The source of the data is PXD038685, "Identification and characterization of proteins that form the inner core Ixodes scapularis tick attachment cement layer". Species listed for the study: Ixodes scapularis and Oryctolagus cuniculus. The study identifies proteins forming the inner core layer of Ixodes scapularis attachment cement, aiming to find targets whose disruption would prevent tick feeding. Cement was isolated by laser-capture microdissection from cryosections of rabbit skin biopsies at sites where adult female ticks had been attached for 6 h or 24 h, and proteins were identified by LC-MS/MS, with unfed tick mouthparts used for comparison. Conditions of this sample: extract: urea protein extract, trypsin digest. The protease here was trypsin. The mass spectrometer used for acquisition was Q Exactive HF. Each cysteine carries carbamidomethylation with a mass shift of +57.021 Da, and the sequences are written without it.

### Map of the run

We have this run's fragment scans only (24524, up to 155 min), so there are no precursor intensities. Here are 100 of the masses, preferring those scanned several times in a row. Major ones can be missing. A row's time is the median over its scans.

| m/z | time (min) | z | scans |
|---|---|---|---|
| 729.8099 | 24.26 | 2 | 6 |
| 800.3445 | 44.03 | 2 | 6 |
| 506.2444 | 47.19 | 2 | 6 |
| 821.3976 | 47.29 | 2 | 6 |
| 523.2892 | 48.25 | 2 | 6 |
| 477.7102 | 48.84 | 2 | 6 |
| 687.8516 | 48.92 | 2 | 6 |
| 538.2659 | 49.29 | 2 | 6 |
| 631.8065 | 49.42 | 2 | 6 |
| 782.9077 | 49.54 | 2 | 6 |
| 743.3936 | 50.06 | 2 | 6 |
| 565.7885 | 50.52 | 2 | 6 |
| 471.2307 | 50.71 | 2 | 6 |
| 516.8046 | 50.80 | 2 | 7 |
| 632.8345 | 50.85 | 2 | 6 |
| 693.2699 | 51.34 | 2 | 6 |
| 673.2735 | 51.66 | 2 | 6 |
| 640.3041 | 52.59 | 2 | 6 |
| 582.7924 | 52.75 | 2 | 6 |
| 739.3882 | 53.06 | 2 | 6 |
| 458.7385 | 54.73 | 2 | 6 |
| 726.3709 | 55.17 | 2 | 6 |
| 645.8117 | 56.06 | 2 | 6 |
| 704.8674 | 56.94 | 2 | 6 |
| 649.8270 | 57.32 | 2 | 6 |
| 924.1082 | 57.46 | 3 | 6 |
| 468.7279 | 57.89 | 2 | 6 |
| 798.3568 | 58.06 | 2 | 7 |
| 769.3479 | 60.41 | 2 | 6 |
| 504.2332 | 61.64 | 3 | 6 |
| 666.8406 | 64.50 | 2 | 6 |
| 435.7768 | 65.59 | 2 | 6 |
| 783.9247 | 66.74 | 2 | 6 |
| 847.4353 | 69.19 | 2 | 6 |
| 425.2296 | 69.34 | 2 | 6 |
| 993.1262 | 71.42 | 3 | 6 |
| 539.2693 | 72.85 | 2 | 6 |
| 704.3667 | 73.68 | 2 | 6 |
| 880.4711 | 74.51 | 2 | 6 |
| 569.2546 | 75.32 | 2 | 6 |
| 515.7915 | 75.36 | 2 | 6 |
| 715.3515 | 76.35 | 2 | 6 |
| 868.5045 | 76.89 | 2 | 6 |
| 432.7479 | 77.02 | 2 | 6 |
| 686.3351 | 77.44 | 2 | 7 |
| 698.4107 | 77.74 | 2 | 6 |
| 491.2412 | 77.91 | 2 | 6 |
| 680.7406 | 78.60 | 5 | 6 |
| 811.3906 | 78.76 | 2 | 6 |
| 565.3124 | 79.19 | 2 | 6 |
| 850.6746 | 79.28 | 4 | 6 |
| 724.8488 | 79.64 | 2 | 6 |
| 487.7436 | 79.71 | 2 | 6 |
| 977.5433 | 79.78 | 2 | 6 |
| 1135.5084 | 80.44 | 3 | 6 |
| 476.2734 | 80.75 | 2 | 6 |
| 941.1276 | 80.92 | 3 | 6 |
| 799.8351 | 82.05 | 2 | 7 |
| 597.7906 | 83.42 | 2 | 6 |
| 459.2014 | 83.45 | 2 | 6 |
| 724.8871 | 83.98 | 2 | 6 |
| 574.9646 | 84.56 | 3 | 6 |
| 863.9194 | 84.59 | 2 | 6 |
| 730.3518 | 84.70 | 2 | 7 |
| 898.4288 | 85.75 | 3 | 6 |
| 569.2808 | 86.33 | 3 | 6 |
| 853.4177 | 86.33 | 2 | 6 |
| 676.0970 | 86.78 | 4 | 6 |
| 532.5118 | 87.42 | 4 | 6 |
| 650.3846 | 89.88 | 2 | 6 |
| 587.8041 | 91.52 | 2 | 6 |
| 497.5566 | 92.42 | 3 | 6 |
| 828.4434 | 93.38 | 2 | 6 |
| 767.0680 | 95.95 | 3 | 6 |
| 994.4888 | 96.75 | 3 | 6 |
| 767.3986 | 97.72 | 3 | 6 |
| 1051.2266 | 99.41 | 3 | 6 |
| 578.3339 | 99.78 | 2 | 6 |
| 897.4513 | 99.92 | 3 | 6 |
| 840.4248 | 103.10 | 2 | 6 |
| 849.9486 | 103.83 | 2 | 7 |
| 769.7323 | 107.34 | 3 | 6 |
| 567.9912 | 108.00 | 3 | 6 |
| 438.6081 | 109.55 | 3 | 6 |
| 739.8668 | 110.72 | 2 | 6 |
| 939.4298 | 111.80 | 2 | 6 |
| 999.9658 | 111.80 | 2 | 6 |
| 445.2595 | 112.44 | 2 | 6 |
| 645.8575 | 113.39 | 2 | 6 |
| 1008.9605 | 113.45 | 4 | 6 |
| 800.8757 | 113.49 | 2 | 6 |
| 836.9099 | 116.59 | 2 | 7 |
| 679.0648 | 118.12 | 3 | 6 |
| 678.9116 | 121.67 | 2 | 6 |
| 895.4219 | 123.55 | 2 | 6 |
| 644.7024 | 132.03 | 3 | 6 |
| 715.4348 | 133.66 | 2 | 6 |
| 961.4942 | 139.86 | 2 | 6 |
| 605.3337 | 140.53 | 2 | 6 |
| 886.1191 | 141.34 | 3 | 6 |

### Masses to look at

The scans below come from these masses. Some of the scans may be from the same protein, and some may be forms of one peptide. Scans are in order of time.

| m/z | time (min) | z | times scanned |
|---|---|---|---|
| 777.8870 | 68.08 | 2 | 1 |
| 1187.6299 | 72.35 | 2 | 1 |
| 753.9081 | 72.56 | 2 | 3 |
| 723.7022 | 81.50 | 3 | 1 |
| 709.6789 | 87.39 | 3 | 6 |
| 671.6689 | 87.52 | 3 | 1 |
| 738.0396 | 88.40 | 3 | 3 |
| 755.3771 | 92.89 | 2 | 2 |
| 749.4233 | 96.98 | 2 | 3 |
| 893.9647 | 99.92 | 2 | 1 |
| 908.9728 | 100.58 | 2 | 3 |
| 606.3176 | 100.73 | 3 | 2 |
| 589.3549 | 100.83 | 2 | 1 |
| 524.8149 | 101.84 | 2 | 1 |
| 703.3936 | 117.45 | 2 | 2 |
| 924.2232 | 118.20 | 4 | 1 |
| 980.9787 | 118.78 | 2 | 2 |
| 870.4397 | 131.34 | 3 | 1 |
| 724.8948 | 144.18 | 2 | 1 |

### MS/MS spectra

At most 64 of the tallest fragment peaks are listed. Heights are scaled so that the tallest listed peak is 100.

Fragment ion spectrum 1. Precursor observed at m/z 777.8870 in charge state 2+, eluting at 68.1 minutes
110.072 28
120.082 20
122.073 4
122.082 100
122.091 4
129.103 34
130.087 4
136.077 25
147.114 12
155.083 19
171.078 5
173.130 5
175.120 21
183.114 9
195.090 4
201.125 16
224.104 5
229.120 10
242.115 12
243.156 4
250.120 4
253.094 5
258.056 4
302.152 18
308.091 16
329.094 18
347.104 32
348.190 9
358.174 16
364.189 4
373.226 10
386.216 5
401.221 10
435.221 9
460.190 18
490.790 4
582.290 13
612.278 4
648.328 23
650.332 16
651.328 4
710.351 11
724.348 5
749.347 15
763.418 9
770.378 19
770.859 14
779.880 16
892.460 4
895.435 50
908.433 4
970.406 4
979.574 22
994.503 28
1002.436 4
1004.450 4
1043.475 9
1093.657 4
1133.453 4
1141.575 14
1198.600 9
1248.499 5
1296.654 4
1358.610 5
Assignments: 895.435 is y9; 129.103 is y1-H2O; 994.503 is y10; 648.328 is y13++; 120.082 is imm F; 155.083 is b2-H2O; 302.152 is internal-PGF; 1141.575 is y11; 582.290 is y6; 147.114 is y1; 242.115 is b3-H2O; 710.351 is y7; 401.221 is internal-PGFV; 348.190 is y4; 1198.600 is y12; 435.221 is y5; 130.087 is y1-NH3
Sequence: ATSPGFVGQQFSSGGK - 0.99

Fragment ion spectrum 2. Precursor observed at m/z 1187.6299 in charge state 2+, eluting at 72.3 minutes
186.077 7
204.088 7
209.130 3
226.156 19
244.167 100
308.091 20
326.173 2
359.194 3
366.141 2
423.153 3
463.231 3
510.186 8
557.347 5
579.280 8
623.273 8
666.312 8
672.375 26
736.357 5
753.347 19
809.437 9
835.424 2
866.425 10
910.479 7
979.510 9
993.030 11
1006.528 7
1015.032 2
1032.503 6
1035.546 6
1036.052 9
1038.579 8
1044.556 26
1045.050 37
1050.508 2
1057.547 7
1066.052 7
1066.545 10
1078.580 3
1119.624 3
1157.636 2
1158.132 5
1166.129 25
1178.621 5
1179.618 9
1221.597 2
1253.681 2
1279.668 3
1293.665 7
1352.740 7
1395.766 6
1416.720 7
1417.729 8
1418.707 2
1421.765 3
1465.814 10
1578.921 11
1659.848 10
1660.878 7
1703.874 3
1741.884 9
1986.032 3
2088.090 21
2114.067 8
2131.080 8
Assignments: no ion series assigned
Sequence: no peptide assigned

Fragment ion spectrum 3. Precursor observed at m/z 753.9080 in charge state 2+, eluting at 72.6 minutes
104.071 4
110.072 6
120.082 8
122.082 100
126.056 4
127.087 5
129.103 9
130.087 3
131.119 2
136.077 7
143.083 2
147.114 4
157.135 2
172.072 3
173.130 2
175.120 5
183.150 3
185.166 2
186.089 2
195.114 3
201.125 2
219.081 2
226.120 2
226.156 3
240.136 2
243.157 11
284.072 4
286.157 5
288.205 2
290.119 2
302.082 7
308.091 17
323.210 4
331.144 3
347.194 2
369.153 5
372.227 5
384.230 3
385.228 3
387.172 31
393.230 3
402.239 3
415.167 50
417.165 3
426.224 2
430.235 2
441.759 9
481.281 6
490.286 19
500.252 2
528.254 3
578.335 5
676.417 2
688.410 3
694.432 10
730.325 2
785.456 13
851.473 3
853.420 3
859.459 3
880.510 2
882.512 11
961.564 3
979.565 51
Assignments: no ion series assigned
Sequence: none found

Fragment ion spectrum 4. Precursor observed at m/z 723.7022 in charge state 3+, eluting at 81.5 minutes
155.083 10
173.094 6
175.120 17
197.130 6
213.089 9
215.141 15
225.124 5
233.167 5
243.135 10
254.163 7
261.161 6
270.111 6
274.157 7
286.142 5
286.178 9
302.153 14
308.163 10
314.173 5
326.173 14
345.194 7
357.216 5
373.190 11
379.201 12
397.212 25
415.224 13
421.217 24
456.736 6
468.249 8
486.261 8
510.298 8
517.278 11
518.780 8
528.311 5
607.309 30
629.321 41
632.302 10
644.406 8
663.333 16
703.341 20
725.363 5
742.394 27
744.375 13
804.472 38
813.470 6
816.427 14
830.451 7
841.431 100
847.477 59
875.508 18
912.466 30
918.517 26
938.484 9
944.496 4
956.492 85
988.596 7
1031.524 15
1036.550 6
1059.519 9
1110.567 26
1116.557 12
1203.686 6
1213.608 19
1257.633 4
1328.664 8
Assignments: 841.431 is y6; 956.492 is b8; 629.321 is b11++; 912.466 is y7; 607.309 is y10++; 742.394 is b6; 1110.567 is b10; 421.217 is y6++; 1213.608 is y10; 175.120 is y1; 302.153 is internal-PGF; 326.173 is internal-PDI; 744.375 is y5; 1116.557 is y9; 373.190 is internal-PGFA; 155.083 is internal-PG; 938.484 is b8-H2O; 213.089 is internal-PD; 1328.664 is b12; 254.163 is b2; 456.736 is y7++; 270.111 is internal-DPG; 725.363 is b6-NH3; 1257.633 is b11
Sequence: RPYPDIVDPGFAPDYYKR - 0.99

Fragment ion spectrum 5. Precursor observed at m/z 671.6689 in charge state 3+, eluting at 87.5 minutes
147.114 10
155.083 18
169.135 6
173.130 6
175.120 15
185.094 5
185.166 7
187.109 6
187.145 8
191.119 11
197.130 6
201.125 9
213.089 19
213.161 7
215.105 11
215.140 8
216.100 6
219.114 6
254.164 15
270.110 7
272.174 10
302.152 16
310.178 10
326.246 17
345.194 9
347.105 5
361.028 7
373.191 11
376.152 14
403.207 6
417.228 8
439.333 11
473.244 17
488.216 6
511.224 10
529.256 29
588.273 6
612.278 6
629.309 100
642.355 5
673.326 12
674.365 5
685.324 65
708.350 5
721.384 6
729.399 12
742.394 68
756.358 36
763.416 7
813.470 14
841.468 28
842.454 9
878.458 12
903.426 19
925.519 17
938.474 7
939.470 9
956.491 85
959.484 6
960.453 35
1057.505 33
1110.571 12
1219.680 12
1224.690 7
Compared with scan 4, this peptide measures about 156.10 Da lighter. The peaks in common include that scan's b2, b6, b8 and b10. Shifted by that mass: that scan's y5 to 588.273 (y4 here), y6 to 685.324 (y5 here), y7 to 756.358 (y6 here), y9 to 960.453 (y8 here), y10 to 1057.505 (y9 here).
Assignments: 629.309 is b5; 956.491 is b8; 742.394 is b6; 685.324 is y5; 756.358 is y6; 960.453 is y8; 1057.505 is y9; 529.256 is y9++; 841.468 is b7; 903.426 is y7; 213.089 is internal-PD; 155.083 is internal-PG; 473.244 is y3; 302.152 is internal-PGF; 254.164 is b2; 376.152 is internal-YPD; 813.470 is a7; 1110.571 is b10; 191.119 is internal-FA-CO; 215.105 is internal-VD; 373.191 is internal-PGFA; 310.178 is y2; 147.114 is y1; 939.470 is b8-NH3; 417.228 is b3; 185.166 is internal-IV-CO; 270.110 is internal-DPG; 938.474 is b8-H2O; 213.161 is internal-IV; 612.278 is b5-NH3; 219.114 is internal-FA; 187.109 is internal-VD-CO; 588.273 is y4; 185.094 is internal-PD-CO
Sequence: RPYPDIVDPGFAPDYYK - 0.99

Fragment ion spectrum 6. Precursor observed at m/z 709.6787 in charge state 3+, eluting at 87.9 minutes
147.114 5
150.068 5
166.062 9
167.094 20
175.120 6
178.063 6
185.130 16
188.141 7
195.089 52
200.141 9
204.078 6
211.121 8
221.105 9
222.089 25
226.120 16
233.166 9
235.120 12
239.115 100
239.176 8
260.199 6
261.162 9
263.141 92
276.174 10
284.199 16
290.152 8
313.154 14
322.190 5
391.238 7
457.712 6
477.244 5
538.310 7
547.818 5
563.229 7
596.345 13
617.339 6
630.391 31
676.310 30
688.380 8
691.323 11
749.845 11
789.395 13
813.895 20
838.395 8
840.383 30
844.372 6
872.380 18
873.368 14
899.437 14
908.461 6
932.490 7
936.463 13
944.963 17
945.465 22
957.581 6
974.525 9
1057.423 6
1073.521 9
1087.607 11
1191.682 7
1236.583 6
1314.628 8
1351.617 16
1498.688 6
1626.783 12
Assignments: no ion series assigned
Sequence: no reliable match

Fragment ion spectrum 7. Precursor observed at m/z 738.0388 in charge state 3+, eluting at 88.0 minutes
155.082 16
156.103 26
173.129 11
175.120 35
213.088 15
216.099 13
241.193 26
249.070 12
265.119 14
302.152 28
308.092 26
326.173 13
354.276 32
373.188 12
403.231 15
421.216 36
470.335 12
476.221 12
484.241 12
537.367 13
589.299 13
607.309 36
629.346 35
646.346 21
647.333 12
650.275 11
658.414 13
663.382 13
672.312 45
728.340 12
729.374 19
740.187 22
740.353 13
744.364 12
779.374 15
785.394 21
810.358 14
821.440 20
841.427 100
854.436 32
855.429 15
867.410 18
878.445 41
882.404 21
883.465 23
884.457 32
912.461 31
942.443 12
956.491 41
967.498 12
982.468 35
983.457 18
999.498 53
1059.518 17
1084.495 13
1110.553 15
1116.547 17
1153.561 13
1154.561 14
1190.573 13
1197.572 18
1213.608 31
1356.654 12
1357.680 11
Compared with scan 4, this peptide measures about 43.01 Da heavier. Shared peaks include that scan's y1, y5, y6, y6++, y7, y9, y10 and y10++. Shifted by that mass: scan 4's b6 to 785.394, b8 to 999.498, b10 to 1153.561.
Assignments: 841.427 is y6; 999.498 is b8; 672.312 is b5; 421.216 is y6++; 607.309 is y10++; 175.120 is y1; 982.468 is b8-NH3; 629.346 is y4; 884.457 is b7; 912.461 is y7; 1213.608 is y10; 302.152 is internal-PGF; 785.394 is b6; 1116.547 is y9; 1059.518 is y8; 1154.561 is b10 M+1; 326.173 is internal-PDI; 1153.561 is b10; 373.188 is internal-PGFA; 744.364 is y5
Sequence: (carb)-RPYPDIVDPGFAPDYYKR - 0.70

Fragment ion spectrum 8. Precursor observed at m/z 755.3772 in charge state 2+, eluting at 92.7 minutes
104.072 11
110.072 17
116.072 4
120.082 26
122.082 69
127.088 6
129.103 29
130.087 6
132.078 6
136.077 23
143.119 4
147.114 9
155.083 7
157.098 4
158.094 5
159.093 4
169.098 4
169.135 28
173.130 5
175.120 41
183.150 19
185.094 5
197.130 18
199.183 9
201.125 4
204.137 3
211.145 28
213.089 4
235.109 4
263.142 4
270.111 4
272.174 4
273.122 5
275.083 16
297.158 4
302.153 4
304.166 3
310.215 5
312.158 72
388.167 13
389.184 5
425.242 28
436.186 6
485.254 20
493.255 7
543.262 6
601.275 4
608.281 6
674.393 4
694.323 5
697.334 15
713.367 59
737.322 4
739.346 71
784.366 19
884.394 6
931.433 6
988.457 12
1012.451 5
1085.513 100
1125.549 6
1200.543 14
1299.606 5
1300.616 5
Assignments: 1085.513 is y9; 312.158 is internal-PVD; 175.120 is y1; 425.242 is b4; 211.145 is b2; 120.082 is imm F; 136.077 is imm Y; 485.254 is y3; 784.366 is y6; 183.150 is a2; 697.334 is y5; 1200.543 is y10; 988.457 is y8; 931.433 is y7; 543.262 is y9++; 1300.616 is y11 M+1; 1299.606 is y11; 389.184 is internal-PGFS; 310.215 is b3; 158.094 is y1-NH3; 270.111 is internal-DPG; 302.153 is internal-PGF
Sequence: IPVDPGFSPDFYR - 0.99

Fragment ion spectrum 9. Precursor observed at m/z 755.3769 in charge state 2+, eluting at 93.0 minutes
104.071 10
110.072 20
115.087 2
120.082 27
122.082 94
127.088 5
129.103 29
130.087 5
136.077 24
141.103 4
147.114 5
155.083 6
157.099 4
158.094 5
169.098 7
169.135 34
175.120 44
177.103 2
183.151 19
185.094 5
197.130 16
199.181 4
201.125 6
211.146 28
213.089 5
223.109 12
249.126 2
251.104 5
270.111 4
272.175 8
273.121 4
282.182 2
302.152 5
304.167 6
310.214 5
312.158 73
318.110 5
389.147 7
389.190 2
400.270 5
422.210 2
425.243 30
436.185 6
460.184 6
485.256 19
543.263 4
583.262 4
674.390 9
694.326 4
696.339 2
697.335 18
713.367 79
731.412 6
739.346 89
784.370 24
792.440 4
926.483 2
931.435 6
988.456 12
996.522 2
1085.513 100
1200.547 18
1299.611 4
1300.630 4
The same precursor as scan 8 and at about the same time. Shared peaks include scan 8's y5, y6, y7, y8, y9, y9++, y10 and y11.
Assignments: 1085.513 is y9; 312.158 is internal-PVD; 175.120 is y1; 425.243 is b4; 211.146 is b2; 120.082 is imm F; 136.077 is imm Y; 784.370 is y6; 485.256 is y3; 183.151 is a2; 697.335 is y5; 1200.547 is y10; 988.456 is y8; 931.435 is y7; 310.214 is b3; 158.094 is y1-NH3; 302.152 is internal-PGF; 1299.611 is y11; 583.262 is y4-NH3; 270.111 is internal-DPG; 543.263 is y9++
Sequence: IPVDPGFSPDFYR - 0.99

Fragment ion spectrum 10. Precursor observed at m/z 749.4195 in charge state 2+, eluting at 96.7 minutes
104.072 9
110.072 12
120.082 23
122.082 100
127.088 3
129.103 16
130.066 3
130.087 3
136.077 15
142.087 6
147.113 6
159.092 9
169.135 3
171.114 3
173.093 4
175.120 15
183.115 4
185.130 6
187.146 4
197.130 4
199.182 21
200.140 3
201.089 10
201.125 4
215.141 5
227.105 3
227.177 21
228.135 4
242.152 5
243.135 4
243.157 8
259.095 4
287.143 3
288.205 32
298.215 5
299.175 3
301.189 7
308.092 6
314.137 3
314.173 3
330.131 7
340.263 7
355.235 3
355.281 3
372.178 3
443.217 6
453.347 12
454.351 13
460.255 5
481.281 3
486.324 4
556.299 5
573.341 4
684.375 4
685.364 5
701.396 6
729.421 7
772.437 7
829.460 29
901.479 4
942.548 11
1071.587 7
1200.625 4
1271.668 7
Assignments: 288.205 is y2; 829.460 is y8; 199.182 is a2; 227.177 is b2; 175.120 is y1; 942.548 is y9; 1271.668 is y12; 772.437 is y7; 1071.587 is y10; 330.131 is internal-AEE; 443.217 is internal-LAEE; 701.396 is y6; 298.215 is b3; 242.152 is internal-LGA; 556.299 is b5; 460.255 is y4; 573.341 is y5; 1200.625 is y11; 684.375 is y6-NH3; 314.173 is internal-LAE; 372.178 is internal-EEL; 299.175 is internal-QLG
Sequence: ILAEELGAQLGDIR - 0.99

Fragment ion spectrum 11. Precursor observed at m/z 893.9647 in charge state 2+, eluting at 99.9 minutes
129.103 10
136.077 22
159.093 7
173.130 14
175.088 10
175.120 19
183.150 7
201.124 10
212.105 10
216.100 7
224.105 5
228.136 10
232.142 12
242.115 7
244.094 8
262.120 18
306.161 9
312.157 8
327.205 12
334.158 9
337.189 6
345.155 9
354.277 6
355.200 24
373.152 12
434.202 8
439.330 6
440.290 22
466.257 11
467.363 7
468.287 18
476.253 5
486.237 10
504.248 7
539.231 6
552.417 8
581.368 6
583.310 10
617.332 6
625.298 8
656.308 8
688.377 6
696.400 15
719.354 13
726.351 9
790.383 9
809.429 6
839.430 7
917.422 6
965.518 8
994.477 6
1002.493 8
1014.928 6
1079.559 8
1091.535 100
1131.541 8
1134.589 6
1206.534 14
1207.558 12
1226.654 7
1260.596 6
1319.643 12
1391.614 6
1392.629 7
Assignments: 1091.535 is y10; 355.200 is b4; 440.290 is a5; 175.120 is y1; 468.287 is b5; 696.400 is b7; 719.354 is y6; 1319.643 is y12; 327.205 is a4; 583.310 is internal-PSGIID; 790.383 is y7; 242.115 is internal-PSG; 183.150 is a2; 581.368 is b6; 337.189 is b4-H2O; 994.477 is y9; 224.105 is internal-PSG-H2O
Sequence: LPSGIIDPGFAPNAFDR - 0.99

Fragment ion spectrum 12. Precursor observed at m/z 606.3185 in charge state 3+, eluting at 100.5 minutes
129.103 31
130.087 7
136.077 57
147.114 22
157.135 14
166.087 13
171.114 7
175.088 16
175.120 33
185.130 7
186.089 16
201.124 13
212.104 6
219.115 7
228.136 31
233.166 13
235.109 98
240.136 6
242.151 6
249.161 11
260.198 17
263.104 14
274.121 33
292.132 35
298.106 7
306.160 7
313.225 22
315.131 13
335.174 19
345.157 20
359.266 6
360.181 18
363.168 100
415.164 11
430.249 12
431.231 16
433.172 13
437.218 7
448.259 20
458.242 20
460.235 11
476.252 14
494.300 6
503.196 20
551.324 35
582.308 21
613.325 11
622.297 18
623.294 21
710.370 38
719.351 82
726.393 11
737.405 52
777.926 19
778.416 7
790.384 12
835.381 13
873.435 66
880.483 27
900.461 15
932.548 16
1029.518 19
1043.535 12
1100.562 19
Assignments: 719.351 is y6; 175.120 is y1; 880.483 is b9; 622.297 is y5; 360.181 is y6++; 790.384 is y7; 460.235 is y8-H2O++; 437.218 is y3; 219.115 is y3++
Sequence: LPSSIIDPGFAPNAFDR - 0.90

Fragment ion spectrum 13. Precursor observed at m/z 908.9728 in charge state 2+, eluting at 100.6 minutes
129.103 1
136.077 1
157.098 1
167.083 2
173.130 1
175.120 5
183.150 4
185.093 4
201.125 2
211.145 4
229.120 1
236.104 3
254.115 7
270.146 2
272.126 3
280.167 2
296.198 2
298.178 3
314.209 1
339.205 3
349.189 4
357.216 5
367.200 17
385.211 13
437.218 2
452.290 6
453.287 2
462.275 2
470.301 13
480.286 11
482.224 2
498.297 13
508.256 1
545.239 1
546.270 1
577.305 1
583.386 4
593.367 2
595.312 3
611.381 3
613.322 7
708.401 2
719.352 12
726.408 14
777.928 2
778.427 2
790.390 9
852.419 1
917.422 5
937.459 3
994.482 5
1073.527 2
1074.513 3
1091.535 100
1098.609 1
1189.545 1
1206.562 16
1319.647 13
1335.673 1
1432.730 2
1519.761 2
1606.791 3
Same neutral mass as scan 12, at another charge and at about the same time. The peaks in common include that scan's y1, y3, y6 and y7.
Assignments: 1091.535 is y10; 367.200 is b4-H2O; 1206.562 is y11; 726.408 is b7; 470.301 is a5; 385.211 is b4; 1319.647 is y12; 498.297 is b5; 719.352 is y6; 480.286 is b5-H2O; 790.390 is y7; 613.322 is internal-PSSIID; 254.115 is internal-PSS-H2O; 357.216 is a4; 175.120 is y1; 994.482 is y9; 183.150 is a2; 211.145 is b2; 185.093 is internal-PS; 583.386 is a6; 298.178 is b3; 611.381 is b6; 272.126 is internal-PSS; 937.459 is y8; 1606.791 is y15; 1074.513 is y10-NH3; 296.198 is internal-SII-H2O; 1432.730 is y13; 1519.761 is y14; 437.218 is y3; 1073.527 is y10-H2O; 201.125 is internal-SI; 167.083 is internal-PS-H2O; 593.367 is b6-H2O; 280.167 is b3-H2O; 708.401 is b7-H2O; 546.270 is y10++; 545.239 is internal-PNAFD; 1189.545 is y11-NH3; 173.130 is internal-SI-CO; 508.256 is y4; 157.098 is internal-PS-CO; 229.120 is internal-ID; 314.209 is internal-SII
Sequence: LPSSIIDPGFAPNAFDR - 0.99

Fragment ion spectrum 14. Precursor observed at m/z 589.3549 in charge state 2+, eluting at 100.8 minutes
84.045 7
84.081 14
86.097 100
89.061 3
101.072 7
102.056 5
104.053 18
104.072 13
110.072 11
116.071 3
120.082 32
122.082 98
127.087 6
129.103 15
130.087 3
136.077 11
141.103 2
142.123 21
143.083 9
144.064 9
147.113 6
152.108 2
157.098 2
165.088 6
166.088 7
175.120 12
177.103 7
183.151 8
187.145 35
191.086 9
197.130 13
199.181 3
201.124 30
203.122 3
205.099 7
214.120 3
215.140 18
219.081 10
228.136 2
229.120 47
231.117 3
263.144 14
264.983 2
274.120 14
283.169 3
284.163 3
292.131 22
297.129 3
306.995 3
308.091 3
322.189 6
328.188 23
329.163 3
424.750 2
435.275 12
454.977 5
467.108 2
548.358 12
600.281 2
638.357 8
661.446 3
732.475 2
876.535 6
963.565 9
Assignments: 86.097 is imm L/I; 187.145 is a2; 120.082 is imm F; 215.140 is b2; 197.130 is b2-H2O; 175.120 is y1; 435.275 is y3; 548.358 is y4; 963.565 is y9; 876.535 is y8; 322.189 is y2; 661.446 is y5; 284.163 is b3-H2O; 732.475 is y6
Sequence: ITSGSALILFR - 0.99

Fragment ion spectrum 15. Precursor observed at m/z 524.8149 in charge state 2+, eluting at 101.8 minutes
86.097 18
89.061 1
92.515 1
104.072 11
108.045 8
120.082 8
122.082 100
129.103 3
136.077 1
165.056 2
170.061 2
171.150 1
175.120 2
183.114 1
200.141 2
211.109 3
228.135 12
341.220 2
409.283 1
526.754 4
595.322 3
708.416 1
Assignments: 86.097 is imm L/I; 228.135 is b2; 120.082 is imm F; 595.322 is y5; 211.109 is b2-NH3; 175.120 is y1; 200.141 is a2; 341.220 is b3
Sequence: LNIISSFVR - 0.80

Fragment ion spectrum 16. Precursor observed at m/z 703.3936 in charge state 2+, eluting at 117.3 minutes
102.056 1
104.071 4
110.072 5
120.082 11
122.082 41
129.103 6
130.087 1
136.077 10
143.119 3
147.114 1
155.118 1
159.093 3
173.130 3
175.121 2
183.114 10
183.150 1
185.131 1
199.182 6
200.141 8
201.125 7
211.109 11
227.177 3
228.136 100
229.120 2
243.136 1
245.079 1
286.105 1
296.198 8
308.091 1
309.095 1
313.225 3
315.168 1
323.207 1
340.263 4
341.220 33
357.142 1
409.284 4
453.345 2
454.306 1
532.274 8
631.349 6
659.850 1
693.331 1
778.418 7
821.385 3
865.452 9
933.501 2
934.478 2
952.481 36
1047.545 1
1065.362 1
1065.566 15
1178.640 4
Assignments: 228.136 is b2; 952.481 is y8; 341.220 is b3; 1065.566 is y9; 120.082 is imm F; 211.109 is b2-NH3; 183.114 is internal-IS-H2O; 865.452 is y7; 200.141 is a2; 532.274 is y4; 778.418 is y6; 201.125 is internal-IS; 199.182 is internal-II-CO; 631.349 is y5; 1178.640 is y10; 313.225 is a3; 227.177 is internal-II; 173.130 is internal-IS-CO; 934.478 is y8-H2O; 1047.545 is y9-H2O; 102.056 is imm E; 245.079 is internal-DE; 323.207 is b3-H2O; 454.306 is b4; 243.136 is y2-H2O
Sequence: LNIISSFVRDEL - 0.99

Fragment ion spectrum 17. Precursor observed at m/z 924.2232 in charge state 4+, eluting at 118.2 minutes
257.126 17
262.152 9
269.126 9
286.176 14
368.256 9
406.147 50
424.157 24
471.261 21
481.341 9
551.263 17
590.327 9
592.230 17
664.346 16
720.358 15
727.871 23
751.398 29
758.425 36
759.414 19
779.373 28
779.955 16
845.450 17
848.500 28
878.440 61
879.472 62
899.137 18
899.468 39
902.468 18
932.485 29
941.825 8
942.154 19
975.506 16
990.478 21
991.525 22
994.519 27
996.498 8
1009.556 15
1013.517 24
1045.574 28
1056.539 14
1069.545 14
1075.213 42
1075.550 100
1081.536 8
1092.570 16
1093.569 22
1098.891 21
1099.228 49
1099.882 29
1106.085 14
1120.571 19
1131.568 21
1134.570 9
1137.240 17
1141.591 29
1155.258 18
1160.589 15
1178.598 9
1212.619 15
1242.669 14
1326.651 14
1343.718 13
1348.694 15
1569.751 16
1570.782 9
Assignments: 1075.550 is y29+++ M+1; 1099.228 is y30+++ M+1; 1075.213 is y29+++; 899.468 is y24+++ M+1; 1141.591 is y9; 751.398 is y6; 994.519 is y8; 1013.517 is y27+++; 727.871 is y12++; 1098.891 is y30+++; 471.261 is b5; 1120.571 is b22++; 942.154 is y25+++ M+1; 899.137 is y24+++; 257.126 is internal-ANA; 975.506 is y26+++; 1569.751 is y13; 1160.589 is y32+++; 1212.619 is y10; 1326.651 is y11; 286.176 is b3; 941.825 is y25+++
Sequence: TLANAGQNTQGGSQRPFLGIIDQNAFDKFMQGLR - 0.90

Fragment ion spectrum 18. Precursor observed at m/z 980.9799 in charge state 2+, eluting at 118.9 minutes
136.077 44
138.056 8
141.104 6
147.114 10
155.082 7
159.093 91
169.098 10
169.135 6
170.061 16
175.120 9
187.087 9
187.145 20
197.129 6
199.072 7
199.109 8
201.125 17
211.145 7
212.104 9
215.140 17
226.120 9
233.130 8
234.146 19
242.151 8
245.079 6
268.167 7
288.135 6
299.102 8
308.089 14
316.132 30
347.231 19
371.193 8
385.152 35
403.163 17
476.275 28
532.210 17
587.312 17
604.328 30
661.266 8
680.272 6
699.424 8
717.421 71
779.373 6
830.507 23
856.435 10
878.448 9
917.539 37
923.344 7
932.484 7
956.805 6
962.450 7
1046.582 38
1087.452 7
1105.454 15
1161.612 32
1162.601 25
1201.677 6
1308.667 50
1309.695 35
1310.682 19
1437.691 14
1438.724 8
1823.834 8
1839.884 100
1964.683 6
Assignments: no ion series assigned
Sequence: not identified

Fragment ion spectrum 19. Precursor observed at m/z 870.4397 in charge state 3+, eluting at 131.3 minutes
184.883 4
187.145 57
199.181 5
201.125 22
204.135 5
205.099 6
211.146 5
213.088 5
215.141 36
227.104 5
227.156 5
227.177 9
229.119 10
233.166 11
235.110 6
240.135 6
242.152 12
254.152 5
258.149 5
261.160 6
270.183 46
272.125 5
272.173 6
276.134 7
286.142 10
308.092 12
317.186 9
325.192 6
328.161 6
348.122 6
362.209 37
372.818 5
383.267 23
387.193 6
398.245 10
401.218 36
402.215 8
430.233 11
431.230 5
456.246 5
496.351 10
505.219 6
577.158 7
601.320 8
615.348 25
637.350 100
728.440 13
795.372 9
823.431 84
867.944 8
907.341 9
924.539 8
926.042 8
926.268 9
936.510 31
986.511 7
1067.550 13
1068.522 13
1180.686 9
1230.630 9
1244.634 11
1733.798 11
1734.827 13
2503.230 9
Assignments: 637.350 is y5; 823.431 is y6; 187.145 is a2; 362.209 is b3; 215.141 is b2; 936.510 is y7; 201.125 is internal-LS; 1067.550 is y8; 1733.798 is y14; 233.166 is internal-LF-CO; 430.233 is b8-NH3++; 1230.630 is y9; 261.160 is internal-LF; 235.110 is internal-FS; 387.193 is internal-LSGE; 205.099 is internal-GF
Sequence: TLFLSGEKPGFSDYMIWPFFAR - 0.90

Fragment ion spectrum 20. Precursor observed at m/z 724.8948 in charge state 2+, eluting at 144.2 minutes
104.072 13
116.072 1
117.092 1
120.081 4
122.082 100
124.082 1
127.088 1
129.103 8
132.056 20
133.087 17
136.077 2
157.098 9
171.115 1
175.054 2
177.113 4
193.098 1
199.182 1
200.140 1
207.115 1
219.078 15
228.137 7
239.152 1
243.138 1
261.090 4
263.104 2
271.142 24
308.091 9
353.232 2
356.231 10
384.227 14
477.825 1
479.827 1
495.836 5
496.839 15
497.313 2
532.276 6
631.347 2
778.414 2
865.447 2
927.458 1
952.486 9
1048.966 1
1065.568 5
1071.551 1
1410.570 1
Compared with scan 16, this peptide measures about 43.00 Da heavier. Shared peaks include scan 16's y4, y5, y6, y7, y8 and y9. Shifted by that mass: scan 16's b2 to 271.142, b3 to 384.227, b4 to 497.313.
Assignments: 271.142 is b2; 384.227 is b3; 356.231 is a3; 952.486 is y8; 157.098 is b1; 129.103 is a1; 532.276 is y4; 1065.568 is y9; 120.081 is imm F; 631.347 is y5; 865.447 is y7; 497.313 is b4; 778.414 is y6; 243.138 is y2-H2O
Sequence: (carb)-LNIISSFVRDEL - 0.90

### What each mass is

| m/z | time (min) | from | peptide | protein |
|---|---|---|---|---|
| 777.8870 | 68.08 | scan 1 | ATSPGFVGQQFSSGGK | phosphoglucomutase (alpha-D-glucose-1,6-bisphosphate-dependent) (A0A4D5S0X0) |
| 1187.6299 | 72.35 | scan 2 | unknown | - |
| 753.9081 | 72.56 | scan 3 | unknown | - |
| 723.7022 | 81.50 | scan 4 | RPYPDIVDPGFAPDYYKR | Putative conserved secreted protein (A0A4D5RMJ3) |
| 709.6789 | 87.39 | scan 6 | unknown | - |
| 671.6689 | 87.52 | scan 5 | RPYPDIVDPGFAPDYYK | Putative conserved secreted protein (A0A4D5RMJ3) |
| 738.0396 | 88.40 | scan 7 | (carb)-RPYPDIVDPGFAPDYYKR (uncertain) | Putative conserved secreted protein (A0A4D5RMJ3), if the peptide is right |
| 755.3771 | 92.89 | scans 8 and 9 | IPVDPGFSPDFYR | Putative conserved secreted protein (A0A4D5RMJ3) |
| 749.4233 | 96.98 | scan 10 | ILAEELGAQLGDIR | phosphoglucomutase (alpha-D-glucose-1,6-bisphosphate-dependent) (A0A4D5S0X0) |
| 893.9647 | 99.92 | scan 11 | LPSGIIDPGFAPNAFDR | a variant or close relative of Putative conserved secreted protein (A0A4D5RMJ3) |
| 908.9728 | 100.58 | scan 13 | LPSSIIDPGFAPNAFDR | Putative conserved secreted protein (A0A4D5RMJ3) |
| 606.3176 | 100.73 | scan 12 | LPSSIIDPGFAPNAFDR | Putative conserved secreted protein (A0A4D5RMJ3) |
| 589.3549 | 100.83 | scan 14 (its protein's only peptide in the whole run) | ITSGSALILFR | Putative gamma-glutamyltransferase (A0A4D5RP81) (rests on one peptide) |
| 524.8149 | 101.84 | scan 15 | LNIISSFVR (uncertain) | Endoplasmic reticulum resident protein 29 (B7PPI3), if the peptide is right |
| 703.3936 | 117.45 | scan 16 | LNIISSFVRDEL | Endoplasmic reticulum resident protein 29 (B7PPI3) |
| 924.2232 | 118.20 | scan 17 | TLANAGQNTQGGSQRPFLGIIDQNAFDKFMQGLR | Putative conserved secreted protein (A0A4D5RMJ3) |
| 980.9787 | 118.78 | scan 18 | unknown | - |
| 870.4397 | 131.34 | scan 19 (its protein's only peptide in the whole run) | TLFLSGEKPGFSDYMIWPFFAR | Glutathione S-transferase, putative (B7PPH2) (rests on one peptide) |
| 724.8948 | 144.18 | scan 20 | (carb)-LNIISSFVRDEL | Endoplasmic reticulum resident protein 29 (B7PPI3) |

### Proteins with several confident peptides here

- Scans 1 and 10: 2 peptides of phosphoglucomutase (alpha-D-glucose-1,6-bisphosphate-dependent) (A0A4D5S0X0). These scans cover residues 232-245 and 445-460 of its 558 residues.
- Scans 4, 5, 8, 9, 11, 12, 13 and 17: 6 peptides of Putative conserved secreted protein (A0A4D5RMJ3) or of its close relatives. Scan 7 may belong here too.